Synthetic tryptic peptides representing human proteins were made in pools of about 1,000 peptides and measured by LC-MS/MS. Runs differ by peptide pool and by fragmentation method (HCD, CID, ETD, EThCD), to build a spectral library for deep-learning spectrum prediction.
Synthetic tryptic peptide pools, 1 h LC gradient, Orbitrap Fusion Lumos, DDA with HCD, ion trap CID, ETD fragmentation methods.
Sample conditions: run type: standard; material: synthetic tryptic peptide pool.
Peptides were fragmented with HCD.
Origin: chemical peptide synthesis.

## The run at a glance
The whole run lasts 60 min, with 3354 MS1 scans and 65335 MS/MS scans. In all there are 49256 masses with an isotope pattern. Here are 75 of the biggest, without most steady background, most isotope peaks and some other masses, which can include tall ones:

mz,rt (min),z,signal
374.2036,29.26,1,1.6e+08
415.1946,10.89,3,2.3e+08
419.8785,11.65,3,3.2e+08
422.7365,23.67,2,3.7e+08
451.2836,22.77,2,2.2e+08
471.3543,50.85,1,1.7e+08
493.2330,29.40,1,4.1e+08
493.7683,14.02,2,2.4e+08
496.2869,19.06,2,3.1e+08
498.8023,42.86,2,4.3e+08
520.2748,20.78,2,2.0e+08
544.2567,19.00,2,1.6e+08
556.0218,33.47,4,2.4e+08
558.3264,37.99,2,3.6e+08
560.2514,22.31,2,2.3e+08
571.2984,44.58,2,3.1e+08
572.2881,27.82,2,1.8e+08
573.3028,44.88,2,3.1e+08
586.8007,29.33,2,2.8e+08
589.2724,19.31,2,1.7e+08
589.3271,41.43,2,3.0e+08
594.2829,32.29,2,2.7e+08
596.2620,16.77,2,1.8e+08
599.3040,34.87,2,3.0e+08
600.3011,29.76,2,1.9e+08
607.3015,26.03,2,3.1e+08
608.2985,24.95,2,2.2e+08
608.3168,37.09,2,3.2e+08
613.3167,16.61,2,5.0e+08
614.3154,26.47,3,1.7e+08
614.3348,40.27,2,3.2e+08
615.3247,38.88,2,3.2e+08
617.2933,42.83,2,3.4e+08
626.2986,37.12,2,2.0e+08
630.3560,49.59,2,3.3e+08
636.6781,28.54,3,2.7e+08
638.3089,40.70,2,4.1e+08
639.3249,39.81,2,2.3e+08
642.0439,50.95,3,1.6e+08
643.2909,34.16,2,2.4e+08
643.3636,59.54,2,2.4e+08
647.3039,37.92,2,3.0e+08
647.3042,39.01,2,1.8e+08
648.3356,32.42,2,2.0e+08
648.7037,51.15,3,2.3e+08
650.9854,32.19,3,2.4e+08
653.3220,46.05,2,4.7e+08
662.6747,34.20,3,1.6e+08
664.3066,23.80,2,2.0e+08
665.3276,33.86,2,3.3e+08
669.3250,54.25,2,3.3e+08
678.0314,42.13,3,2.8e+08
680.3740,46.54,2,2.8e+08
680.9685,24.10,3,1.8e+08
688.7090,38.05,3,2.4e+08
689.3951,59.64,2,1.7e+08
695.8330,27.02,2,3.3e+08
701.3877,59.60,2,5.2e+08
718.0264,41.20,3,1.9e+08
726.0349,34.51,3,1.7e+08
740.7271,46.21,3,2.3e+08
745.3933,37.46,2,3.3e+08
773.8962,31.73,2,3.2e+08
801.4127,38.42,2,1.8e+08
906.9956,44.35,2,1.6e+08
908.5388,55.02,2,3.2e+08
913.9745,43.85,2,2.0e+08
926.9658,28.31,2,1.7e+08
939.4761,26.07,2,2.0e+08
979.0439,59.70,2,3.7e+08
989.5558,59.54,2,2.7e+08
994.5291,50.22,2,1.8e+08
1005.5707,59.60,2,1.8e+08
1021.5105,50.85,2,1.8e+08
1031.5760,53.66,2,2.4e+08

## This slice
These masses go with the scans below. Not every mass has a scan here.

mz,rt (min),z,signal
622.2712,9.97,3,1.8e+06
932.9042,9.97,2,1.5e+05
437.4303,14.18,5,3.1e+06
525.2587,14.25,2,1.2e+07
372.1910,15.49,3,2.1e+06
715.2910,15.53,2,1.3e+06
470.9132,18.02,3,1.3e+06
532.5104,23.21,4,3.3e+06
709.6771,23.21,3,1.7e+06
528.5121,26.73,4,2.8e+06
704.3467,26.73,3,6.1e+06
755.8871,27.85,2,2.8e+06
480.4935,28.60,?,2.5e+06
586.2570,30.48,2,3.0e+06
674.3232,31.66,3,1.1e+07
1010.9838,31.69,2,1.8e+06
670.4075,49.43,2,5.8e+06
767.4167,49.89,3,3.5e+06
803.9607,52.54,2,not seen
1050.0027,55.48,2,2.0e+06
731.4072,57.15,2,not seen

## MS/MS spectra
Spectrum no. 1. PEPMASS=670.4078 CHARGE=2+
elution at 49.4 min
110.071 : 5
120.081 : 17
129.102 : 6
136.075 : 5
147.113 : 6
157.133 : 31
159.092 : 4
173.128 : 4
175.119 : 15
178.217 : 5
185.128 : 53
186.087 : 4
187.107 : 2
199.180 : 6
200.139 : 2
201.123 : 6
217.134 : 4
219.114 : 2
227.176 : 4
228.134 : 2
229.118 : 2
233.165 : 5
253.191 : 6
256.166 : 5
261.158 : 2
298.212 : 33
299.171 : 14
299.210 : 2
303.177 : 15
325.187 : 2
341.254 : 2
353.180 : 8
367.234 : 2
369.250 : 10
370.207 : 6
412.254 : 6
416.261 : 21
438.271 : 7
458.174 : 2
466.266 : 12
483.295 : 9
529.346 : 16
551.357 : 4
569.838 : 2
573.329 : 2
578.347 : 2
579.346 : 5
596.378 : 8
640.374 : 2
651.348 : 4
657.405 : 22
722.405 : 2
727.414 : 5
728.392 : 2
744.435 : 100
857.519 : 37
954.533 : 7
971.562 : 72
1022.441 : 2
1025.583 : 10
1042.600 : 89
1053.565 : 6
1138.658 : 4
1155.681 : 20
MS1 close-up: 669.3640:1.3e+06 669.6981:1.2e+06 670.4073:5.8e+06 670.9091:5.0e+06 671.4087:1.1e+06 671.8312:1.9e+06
Proposed sequence: ALIANLSQILQR
Confidence: high
What each peak is: 157.13 a2 | 173.13 int. LS-CO | 175.12 y1 | 185.13 b2 | 186.09 int. AN | 199.18 int. LI-CO | 200.14 int. NL-CO | 201.12 int. LS | 227.18 int. LI | 228.13 int. NL | 298.21 b3 | 299.17 int. IAN | 299.21 b3 iso1 | 303.18 y2 | 341.25 a4 | 369.25 b4 | 412.25 int. LIAN | 416.26 y3 | 466.27 b5-NH3 | 483.30 b5 | 529.35 y4 | 569.84 y10-NH3++ | 578.35 y10++ | 579.35 b6-NH3 | 596.38 b6 | 640.37 y5-NH3 | 657.41 y5 | 727.41 y6-NH3 | 744.44 y6 | 857.52 y7 | 954.53 y8-NH3 | 971.56 y8 | 1042.60 y9 | 1138.66 y10-NH3 | 1155.68 y10

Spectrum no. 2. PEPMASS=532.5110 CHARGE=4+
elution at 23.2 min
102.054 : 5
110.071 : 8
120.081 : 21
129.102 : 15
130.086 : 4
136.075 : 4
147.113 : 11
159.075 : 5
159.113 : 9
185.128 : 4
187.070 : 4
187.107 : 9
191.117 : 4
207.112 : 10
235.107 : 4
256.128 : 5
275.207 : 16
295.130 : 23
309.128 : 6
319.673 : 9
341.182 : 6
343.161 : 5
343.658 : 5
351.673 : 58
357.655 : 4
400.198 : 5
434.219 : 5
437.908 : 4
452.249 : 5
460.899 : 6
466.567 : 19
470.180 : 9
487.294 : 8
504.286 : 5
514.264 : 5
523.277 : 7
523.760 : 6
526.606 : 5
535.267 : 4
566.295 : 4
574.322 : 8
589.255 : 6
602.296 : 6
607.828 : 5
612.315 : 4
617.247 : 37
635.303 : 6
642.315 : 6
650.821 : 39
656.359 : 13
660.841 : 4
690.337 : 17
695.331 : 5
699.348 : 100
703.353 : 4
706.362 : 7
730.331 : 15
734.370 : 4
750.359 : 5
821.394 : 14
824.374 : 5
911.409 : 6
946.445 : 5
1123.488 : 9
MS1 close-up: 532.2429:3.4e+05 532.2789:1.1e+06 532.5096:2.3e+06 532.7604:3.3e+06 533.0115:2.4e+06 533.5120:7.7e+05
Proposed sequence: ANHM(ox)FIPPSAVNEESPDKK
Confidence: high
What each peak is: 102.05 immonium E | 110.07 immonium H | 120.08 immonium F | 129.10 y1-H2O | 130.09 y1-NH3 | 147.11 y1 | 159.08 int. SA | 187.11 y3-NH3++ | 256.13 int. PSA | 275.21 y2 | 309.13 b5++ | 341.18 int. PDK | 343.16 int. VNE | 434.22 y12+++ | 452.25 int. PPSAV | 466.57 y13+++ | 470.18 b4 | 487.29 y4 | 514.26 y9-H2O++ | 566.30 int. PPSAVN | 574.32 y5 | 589.26 a5 | 602.30 y11++ | 617.25 b5 | 642.32 y12-NH3++ | 650.82 y12++ | 690.34 y13-H2O++ | 699.35 y13++ | 703.35 y6 | 730.33 b6 | 946.45 y8

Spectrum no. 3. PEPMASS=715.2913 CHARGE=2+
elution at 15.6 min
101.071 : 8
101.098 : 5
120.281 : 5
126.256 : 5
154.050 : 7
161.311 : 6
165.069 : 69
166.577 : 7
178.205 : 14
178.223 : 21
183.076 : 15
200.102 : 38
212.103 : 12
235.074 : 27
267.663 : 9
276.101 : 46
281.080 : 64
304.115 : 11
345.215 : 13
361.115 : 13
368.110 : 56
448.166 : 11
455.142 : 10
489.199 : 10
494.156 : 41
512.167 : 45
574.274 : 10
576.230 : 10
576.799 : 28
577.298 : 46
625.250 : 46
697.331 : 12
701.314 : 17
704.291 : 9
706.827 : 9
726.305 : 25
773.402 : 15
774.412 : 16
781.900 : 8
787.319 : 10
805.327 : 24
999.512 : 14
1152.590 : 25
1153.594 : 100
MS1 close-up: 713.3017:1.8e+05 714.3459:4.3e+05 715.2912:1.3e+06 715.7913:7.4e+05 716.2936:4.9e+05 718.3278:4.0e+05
Proposed sequence: AQSDSSQTLGSSM(ox)D
Confidence: high
What each peak is: 101.07 immonium Q | 183.08 b2-NH3 | 200.10 b2 | 235.07 int. SM(ox) | 281.08 y2 | 304.12 y3-CH4SO | 368.11 y3 | 448.17 y5-CH4SO | 455.14 y4 | 489.20 b5 | 494.16 y5-H2O | 512.17 y5 | 576.23 b6 | 625.25 y6 | 704.29 b7 | 726.31 y7 | 787.32 b8-H2O | 805.33 b8

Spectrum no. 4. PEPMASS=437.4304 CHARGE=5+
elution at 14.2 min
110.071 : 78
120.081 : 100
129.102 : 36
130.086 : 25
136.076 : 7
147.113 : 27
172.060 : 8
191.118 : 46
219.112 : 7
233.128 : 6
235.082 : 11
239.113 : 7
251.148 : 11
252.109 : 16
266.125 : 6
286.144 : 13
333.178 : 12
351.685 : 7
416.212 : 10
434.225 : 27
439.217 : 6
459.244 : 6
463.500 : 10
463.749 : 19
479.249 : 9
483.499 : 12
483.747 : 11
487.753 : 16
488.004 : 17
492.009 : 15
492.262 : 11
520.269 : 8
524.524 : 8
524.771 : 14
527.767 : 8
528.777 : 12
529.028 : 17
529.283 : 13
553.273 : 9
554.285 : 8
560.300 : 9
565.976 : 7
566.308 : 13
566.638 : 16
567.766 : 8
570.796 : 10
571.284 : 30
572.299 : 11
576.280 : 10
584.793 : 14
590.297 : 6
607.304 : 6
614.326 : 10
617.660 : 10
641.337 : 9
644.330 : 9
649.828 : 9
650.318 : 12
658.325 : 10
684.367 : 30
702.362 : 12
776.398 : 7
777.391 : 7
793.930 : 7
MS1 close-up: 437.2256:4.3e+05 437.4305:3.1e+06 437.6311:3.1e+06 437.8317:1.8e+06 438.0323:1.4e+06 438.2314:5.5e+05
Proposed sequence: AFNN(deam)SSTLRKHEIIHTGEK
Confidence: low
Runners-up: AFN(deam)NSSTLRKHEIIHTGEK (low)
What each peak is under the best match: 110.07 immonium H | 120.08 immonium F | 129.10 y1-H2O | 130.09 y1-NH3 | 147.11 y1 | 191.12 a2 | 219.11 b2 | 239.11 int. HT | 251.15 int. IH | 286.14 y5++ | 333.18 y3 | 416.21 y4-H2O | 434.23 y4 | 463.75 y8++ | 553.27 y5-H2O | 571.28 y5 | 617.66 b16+++ | 684.37 y6

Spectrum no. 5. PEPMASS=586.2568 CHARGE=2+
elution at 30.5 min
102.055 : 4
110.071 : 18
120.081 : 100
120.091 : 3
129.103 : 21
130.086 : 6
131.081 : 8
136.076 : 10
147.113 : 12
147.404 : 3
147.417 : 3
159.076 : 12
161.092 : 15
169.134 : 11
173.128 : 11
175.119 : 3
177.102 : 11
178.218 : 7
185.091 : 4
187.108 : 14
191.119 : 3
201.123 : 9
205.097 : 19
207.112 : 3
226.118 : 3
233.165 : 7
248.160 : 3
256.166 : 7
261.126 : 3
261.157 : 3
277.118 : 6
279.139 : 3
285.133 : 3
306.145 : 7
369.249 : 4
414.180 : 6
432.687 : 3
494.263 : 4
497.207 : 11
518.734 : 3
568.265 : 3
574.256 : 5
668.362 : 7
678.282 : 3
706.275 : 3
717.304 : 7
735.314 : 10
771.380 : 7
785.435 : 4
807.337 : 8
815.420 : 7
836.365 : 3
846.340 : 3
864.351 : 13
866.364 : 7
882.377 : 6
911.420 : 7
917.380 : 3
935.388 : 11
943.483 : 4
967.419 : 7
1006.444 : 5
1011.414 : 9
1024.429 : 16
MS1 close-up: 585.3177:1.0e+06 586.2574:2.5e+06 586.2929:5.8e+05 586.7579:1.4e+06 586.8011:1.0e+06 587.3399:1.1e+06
Proposed sequence: FGTYEHFEAA
Confidence: high
What each peak is: 102.06 immonium E | 110.07 immonium H | 120.08 immonium F | 131.08 int. GT-CO | 136.08 immonium Y | 159.08 int. GT | 161.09 y2 | 177.10 a2 | 205.10 b2 | 277.12 int. FE | 285.13 int. HF | 306.15 b3 | 414.18 int. EHF | 432.69 b7-H2O++ | 497.21 b8-H2O++ | 574.26 y5 | 717.30 b6-H2O | 735.31 b6 | 864.35 b7-H2O | 866.36 y7 | 882.38 b7 | 967.42 y8 | 1006.44 y9-H2O | 1011.41 b8 | 1024.43 y9

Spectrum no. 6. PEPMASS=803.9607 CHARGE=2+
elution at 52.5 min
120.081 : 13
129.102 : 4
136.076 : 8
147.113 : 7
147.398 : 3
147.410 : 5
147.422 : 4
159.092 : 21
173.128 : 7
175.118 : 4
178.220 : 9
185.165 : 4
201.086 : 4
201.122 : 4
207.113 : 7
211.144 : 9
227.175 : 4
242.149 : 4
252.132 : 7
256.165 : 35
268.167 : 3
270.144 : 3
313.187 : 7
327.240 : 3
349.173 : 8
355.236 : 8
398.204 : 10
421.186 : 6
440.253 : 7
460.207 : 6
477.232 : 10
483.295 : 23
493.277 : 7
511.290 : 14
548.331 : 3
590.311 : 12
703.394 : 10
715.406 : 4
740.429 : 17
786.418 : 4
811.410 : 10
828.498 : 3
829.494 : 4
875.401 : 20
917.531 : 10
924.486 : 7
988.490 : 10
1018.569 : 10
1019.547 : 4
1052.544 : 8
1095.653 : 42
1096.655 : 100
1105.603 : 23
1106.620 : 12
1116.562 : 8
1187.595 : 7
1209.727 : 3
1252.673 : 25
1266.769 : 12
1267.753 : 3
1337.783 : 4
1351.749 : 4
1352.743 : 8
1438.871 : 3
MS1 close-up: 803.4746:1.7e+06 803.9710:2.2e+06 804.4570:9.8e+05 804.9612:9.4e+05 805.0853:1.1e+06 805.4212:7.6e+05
Proposed sequence: AAIVFSTLTLLQDSK
Confidence: high
What each peak is: 120.08 immonium F | 129.10 y1-H2O | 147.11 y1 | 256.17 b3 | 327.24 a4 | 349.17 y3 | 355.24 b4 | 460.21 y4-NH3 | 477.23 y4 | 590.31 y5 | 703.39 y6 | 786.42 y7-H2O | 917.53 y8 | 1018.57 y9 | 1105.60 y10 | 1106.62 y10 iso1 | 1252.67 y11 | 1351.75 y12

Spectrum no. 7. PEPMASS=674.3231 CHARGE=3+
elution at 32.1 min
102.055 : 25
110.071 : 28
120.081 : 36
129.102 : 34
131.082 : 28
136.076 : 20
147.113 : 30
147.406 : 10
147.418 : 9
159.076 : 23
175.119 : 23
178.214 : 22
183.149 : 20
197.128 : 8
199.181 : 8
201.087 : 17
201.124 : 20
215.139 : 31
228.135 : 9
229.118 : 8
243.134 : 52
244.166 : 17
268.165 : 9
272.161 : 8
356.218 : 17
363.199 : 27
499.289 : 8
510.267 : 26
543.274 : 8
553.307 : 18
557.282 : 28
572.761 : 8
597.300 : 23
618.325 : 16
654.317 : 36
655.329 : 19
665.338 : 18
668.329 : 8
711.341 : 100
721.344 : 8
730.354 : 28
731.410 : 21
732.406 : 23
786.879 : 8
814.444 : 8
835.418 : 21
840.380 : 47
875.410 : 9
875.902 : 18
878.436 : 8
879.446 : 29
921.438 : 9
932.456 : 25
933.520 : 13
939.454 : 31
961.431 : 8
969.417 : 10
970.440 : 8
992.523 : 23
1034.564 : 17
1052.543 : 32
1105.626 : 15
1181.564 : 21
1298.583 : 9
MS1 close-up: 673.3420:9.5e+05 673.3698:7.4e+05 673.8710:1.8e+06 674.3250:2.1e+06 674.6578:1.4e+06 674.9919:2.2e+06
Proposed sequence: SALNLSHSELEEGGSFSTR
Confidence: high
What each peak is: 102.06 immonium E | 110.07 immonium H | 120.08 immonium F | 131.08 a2 | 159.08 b2 | 175.12 y1 | 201.12 int. LS | 215.14 int. EL-CO | 228.14 int. LN | 243.13 int. EL | 244.17 a3 | 272.16 b3 | 363.20 y3 | 499.29 b5 | 510.27 y4 | 597.30 y5 | 654.32 y6 | 655.33 y6 iso1 | 668.33 p-H2O+++ | 711.34 y7 | 840.38 y8 | 875.41 y16++ | 875.90 y16++ iso1 | 921.44 b9-H2O | 939.45 b9 | 969.42 y9 | 1052.54 b10 | 1181.56 b11 | 1298.58 y12

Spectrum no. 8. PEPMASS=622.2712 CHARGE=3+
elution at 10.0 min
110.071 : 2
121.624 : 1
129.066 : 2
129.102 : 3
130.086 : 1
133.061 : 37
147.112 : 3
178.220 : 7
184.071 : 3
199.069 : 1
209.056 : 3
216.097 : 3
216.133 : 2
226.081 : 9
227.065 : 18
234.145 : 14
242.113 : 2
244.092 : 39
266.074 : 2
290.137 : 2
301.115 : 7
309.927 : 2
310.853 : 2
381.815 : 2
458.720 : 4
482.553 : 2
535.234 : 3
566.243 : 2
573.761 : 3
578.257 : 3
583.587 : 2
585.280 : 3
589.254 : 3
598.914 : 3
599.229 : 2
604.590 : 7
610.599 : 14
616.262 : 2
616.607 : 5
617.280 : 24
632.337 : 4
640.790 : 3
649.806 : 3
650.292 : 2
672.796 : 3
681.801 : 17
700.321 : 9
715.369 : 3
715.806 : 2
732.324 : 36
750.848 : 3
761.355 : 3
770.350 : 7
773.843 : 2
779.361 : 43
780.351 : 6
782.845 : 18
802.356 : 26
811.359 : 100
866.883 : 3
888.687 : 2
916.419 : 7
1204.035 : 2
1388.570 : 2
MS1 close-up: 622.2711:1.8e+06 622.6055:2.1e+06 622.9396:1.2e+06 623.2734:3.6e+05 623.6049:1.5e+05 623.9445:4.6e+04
Proposed sequence: DQGTTESTEHM(ox)GQNVSK
Confidence: high
What each peak is: 110.07 immonium H | 129.10 y1-H2O | 130.09 y1-NH3 | 147.11 y1 | 216.10 a2 | 216.13 y2-H2O | 226.08 b2-H2O | 227.07 b2-NH3 | 234.15 y2 | 244.09 b2 | 301.12 b3 | 458.72 y8++ | 573.76 y10++ | 585.28 y11-CH4SO++ | 616.26 p-H2O+++ | 616.61 p-NH3+++ | 617.28 y11++ | 632.34 y6 | 649.81 y12-CH4SO++ | 672.80 y12-H2O++ | 681.80 y12++ | 700.32 y13-CH4SO++ | 715.37 y7-CH4SO | 732.32 y13++ | 750.85 y14-CH4SO++ | 761.36 y7-H2O | 773.84 y14-H2O++ | 779.36 y7 | 780.35 y7 iso1 | 782.85 y14++ | 802.36 y15-H2O++ | 811.36 y15++ | 866.88 y16-NH3++ | 916.42 y8

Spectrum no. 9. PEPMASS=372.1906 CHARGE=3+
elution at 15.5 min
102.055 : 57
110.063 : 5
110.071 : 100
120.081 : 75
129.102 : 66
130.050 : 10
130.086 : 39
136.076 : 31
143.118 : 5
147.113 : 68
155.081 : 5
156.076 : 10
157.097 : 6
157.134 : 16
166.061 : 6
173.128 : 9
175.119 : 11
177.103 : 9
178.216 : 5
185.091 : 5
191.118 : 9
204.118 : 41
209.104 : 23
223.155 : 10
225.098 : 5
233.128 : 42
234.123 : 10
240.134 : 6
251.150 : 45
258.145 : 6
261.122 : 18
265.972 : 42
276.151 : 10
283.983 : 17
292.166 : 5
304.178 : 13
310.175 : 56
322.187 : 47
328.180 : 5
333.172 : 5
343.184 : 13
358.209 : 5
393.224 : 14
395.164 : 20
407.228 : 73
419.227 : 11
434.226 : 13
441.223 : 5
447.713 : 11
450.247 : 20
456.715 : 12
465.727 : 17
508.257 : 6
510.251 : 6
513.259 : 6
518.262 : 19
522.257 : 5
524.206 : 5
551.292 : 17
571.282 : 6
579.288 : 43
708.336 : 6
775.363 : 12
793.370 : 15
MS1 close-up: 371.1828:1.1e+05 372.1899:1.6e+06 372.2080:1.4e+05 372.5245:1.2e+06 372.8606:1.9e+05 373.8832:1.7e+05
Proposed sequence: ALHAGEEPYK
Confidence: high
What each peak is: 102.06 immonium E | 110.07 immonium H | 129.10 y1-H2O | 130.09 y1-NH3 | 136.08 immonium Y | 147.11 y1 | 157.13 a2 | 204.12 y3++ | 209.10 int. HA | 223.16 int. LH-CO | 233.13 int. PY-CO | 251.15 int. LH | 261.12 int. PY | 292.17 y2-H2O | 304.18 b3-H2O | 310.18 y2 | 322.19 b3 | 393.22 b4 | 395.16 int. HAGE | 407.23 y3 | 450.25 b5 | 456.72 y8-H2O++ | 513.26 y9-H2O++ | 518.26 y4-H2O | 522.26 y9++ | 551.29 a6 | 579.29 b6 | 708.34 b7 | 775.36 y7-H2O | 793.37 y7

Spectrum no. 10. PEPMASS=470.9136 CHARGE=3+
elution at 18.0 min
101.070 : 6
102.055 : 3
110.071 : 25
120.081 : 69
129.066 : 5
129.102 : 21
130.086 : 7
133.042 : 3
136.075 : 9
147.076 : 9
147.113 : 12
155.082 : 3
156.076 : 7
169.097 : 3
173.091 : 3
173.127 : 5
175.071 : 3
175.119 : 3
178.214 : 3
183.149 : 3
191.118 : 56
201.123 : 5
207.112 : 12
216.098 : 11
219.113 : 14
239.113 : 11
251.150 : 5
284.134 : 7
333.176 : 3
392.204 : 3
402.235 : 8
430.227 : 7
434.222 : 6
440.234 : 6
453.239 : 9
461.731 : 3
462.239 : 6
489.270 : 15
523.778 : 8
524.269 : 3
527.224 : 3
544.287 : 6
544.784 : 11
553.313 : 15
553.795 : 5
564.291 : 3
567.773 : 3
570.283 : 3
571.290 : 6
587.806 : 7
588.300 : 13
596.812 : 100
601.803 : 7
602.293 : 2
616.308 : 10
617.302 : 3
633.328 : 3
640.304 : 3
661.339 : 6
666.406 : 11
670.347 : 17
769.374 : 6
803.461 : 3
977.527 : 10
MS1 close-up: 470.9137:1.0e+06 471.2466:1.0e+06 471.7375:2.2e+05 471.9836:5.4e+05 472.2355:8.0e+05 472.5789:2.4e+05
Proposed sequence: AFSQSSHLLRHQ
Confidence: high
What each peak is: 101.07 immonium Q | 110.07 immonium H | 120.08 immonium F | 129.07 y1-H2O | 147.08 y1 | 175.07 int. SS | 191.12 a2 | 216.10 int. SQ | 219.11 b2 | 251.15 int. HL | 284.13 y2 | 402.24 y6++ | 440.23 y3 | 489.27 y8++ | 544.29 y9-H2O++ | 544.78 y9-NH3++ | 553.31 y4 | 564.29 b10++ | 587.81 y10-H2O++ | 588.30 y10-NH3++ | 596.81 y10++ | 661.34 y11-H2O++ | 666.41 y5 | 670.35 y11++ | 803.46 y6 | 977.53 y8

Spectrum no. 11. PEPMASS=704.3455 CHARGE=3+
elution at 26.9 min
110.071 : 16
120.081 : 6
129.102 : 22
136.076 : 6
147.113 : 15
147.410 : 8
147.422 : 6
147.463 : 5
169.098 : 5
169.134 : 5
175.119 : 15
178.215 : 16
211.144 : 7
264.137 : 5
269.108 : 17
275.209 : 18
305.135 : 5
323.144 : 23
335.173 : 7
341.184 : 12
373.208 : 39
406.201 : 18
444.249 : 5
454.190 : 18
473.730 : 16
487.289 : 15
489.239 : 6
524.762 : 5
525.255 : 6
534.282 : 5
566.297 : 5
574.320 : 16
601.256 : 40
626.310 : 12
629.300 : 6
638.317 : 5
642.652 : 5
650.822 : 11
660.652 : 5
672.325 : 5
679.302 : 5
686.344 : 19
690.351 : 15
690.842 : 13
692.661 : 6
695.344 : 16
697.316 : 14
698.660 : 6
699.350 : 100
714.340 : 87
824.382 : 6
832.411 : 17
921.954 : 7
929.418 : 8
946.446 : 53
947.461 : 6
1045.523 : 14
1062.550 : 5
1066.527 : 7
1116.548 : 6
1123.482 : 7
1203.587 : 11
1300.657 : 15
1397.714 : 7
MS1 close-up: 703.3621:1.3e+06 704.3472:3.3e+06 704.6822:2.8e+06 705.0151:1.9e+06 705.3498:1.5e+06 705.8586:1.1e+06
Against scan 2, the neutral mass is about 16.00 Da lighter. Shared peaks include scan 2's y1, y2, y4, y5, y8, y12++ and y13++. Shifted by that mass: scan 2's b4 to 454.19, b5 to 601.26, b6 to 714.34.
Proposed sequence: ANHMFIPPSAVNEESPDKK
Confidence: high
What each peak is: 110.07 immonium H | 120.08 immonium F | 129.10 y1-H2O | 147.11 y1 | 211.14 int. IP | 269.11 int. HM | 275.21 y2 | 305.14 b3-H2O | 323.14 b3 | 341.18 int. PDK | 373.21 y3-NH3 | 406.20 b7++ | 454.19 b4 | 473.73 y8++ | 487.29 y4 | 489.24 b9-H2O++ | 524.76 b10-H2O++ | 525.26 b10-NH3++ | 566.30 int. PPSAVN | 574.32 y5 | 601.26 b5 | 642.65 y17+++ | 650.82 y12++ | 686.34 y6-NH3 | 690.35 y13-H2O++ | 690.84 y13-NH3++ | 697.32 b6-NH3 | 698.66 p-NH3+++ | 699.35 y13++ | 714.34 b6 | 832.41 y7 | 929.42 y8-NH3 | 946.45 y8 | 947.46 y8 iso1 | 1045.52 y9 | 1066.53 b10 | 1116.55 y10 | 1203.59 y11 | 1300.66 y12 | 1397.71 y13

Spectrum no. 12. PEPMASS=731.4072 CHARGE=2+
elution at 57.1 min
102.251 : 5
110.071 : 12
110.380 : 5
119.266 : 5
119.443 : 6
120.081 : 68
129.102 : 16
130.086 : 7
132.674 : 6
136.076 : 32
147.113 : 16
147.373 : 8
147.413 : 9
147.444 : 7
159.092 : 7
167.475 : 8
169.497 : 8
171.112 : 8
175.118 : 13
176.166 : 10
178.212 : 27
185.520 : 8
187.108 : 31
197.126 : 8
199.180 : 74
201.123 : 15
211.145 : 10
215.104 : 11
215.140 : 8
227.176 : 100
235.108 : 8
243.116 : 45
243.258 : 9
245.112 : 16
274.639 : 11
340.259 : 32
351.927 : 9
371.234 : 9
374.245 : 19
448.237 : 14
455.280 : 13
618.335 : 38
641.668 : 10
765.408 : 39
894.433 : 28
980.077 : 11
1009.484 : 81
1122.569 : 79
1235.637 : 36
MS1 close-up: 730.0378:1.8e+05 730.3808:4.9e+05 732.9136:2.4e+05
Proposed sequence: LLILDEFAVLC(cam)R
Confidence: fairly high
What each peak is: 120.08 immonium F | 171.11 int. AV | 175.12 y1 | 199.18 a2 | 227.18 b2 | 340.26 b3 | 448.24 y3 | 455.28 int. LILD | 618.34 y5 | 765.41 y6 | 894.43 y7 | 1009.48 y8 | 1122.57 y9 | 1235.64 y10

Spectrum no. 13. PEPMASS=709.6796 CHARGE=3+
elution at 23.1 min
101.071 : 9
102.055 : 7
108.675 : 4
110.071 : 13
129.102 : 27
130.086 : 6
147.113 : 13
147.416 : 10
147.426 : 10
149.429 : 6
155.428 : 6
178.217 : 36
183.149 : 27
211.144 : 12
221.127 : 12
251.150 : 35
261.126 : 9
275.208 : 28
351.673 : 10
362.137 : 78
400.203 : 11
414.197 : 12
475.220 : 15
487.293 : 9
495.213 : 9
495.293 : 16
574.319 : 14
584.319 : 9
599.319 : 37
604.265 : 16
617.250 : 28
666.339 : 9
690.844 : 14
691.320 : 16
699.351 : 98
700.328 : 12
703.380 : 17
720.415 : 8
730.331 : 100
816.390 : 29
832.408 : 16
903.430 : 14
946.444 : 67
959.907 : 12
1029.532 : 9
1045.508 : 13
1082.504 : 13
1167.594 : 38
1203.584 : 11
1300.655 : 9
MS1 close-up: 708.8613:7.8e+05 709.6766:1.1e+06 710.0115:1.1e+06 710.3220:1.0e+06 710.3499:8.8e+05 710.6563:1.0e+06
The same neutral mass as scan 2, in a different charge state and at about the same time. Recurring here: that scan's b5, b6, y1, y2, y4, y5, y8 and y13++.
Proposed sequence: ANHM(ox)FIPPSAVNEESPDKK
Confidence: high
What each peak is: 102.06 immonium E | 110.07 immonium H | 129.10 y1-H2O | 130.09 y1-NH3 | 147.11 y1 | 183.15 int. IP-CO | 211.14 int. IP | 275.21 y2 | 414.20 b7++ | 487.29 y4 | 574.32 y5 | 617.25 b5 | 666.34 b6-CH4SO | 690.84 y13-NH3++ | 699.35 y13++ | 703.38 y6 | 730.33 b6 | 832.41 y7 | 946.44 y8 | 1045.51 y9 | 1082.50 b10 | 1203.58 y11 | 1300.66 y12

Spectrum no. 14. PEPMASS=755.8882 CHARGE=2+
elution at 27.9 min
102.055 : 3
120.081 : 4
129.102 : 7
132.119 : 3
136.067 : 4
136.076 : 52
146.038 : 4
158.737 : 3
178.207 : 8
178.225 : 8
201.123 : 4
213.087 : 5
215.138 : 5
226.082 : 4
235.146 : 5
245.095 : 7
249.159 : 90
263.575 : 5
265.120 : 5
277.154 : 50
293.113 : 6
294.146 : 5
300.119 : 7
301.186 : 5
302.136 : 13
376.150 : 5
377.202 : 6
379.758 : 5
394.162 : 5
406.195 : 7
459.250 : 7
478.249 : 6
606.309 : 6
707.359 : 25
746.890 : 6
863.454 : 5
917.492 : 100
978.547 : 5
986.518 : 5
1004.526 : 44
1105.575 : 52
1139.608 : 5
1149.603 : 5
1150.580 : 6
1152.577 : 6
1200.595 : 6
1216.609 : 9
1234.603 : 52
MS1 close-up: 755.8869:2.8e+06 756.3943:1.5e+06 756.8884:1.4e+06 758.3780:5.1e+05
Proposed sequence: LYETSPLTQTTEK
Confidence: high
What each peak is: 102.06 immonium E | 129.10 y1-H2O | 136.08 immonium Y | 215.14 int. LT | 249.16 a2 | 265.12 int. YE-CO | 277.15 b2 | 293.11 int. YE | 376.15 int. YET-H2O | 377.20 y3 | 394.16 int. YET | 406.20 b3 | 459.25 y8++ | 478.25 y4 | 606.31 y5 | 707.36 y6 | 917.49 y8 | 986.52 y9-H2O | 1004.53 y9 | 1105.58 y10 | 1216.61 y11-H2O | 1234.60 y11

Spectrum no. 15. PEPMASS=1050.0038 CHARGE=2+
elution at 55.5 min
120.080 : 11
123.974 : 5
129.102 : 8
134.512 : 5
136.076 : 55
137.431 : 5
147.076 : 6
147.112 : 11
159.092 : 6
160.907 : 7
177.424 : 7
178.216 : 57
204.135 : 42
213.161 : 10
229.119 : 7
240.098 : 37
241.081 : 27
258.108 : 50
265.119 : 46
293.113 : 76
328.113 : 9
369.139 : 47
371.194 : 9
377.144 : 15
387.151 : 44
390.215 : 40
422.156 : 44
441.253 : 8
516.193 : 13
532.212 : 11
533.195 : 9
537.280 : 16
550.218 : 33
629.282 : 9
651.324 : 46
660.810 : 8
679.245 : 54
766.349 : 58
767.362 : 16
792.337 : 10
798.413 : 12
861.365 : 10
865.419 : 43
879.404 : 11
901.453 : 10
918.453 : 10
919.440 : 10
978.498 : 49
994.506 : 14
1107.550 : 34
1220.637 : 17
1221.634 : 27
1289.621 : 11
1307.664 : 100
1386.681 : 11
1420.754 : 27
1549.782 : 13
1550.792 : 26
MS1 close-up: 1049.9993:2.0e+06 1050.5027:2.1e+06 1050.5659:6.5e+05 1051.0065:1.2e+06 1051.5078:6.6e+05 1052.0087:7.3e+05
Proposed sequence: YEEQEISLEIVDNFWGK
Confidence: high
What each peak is: 120.08 immonium F | 129.10 y1-H2O | 136.08 immonium Y | 147.11 y1 | 159.09 immonium W | 204.14 y2 | 213.16 int. IV | 240.10 int. EQ-H2O | 258.11 int. EQ | 265.12 a2 | 293.11 b2 | 369.14 int. EEQ-H2O | 371.19 int. QEI | 377.14 int. DNF | 387.15 int. EEQ | 390.22 y3 | 422.16 b3 | 516.19 int. EEQE | 532.21 b4-H2O | 533.20 b4-NH3 | 537.28 y4 | 550.22 b4 | 651.32 y5 | 679.25 b5 | 766.35 y6 | 767.36 y6 iso1 | 792.34 b6 | 861.37 b7-H2O | 865.42 y7 | 978.50 y8 | 1107.55 y9 | 1220.64 y10 | 1307.66 y11 | 1420.75 y12 | 1549.78 y13

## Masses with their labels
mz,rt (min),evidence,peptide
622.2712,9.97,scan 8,DQGTTESTEHM(ox)GQNVSK
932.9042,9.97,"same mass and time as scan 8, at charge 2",DQGTTESTEHM(ox)GQNVSK
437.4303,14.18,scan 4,AFNN(deam)SSTLRKHEIIHTGEK (uncertain)
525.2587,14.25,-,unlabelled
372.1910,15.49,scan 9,ALHAGEEPYK
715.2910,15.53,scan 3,AQSDSSQTLGSSM(ox)D
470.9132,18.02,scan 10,AFSQSSHLLRHQ
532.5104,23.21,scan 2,ANHM(ox)FIPPSAVNEESPDKK
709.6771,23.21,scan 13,ANHM(ox)FIPPSAVNEESPDKK
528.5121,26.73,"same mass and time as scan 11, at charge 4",ANHMFIPPSAVNEESPDKK
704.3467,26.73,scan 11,ANHMFIPPSAVNEESPDKK
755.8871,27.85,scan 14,LYETSPLTQTTEK
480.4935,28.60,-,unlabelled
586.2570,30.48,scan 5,FGTYEHFEAA
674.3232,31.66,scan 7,SALNLSHSELEEGGSFSTR
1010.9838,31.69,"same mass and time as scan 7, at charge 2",SALNLSHSELEEGGSFSTR
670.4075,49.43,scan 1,ALIANLSQILQR
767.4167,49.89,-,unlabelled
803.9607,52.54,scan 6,AAIVFSTLTLLQDSK
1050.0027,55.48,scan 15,YEEQEISLEIVDNFWGK
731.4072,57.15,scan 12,LLILDEFAVLC(cam)R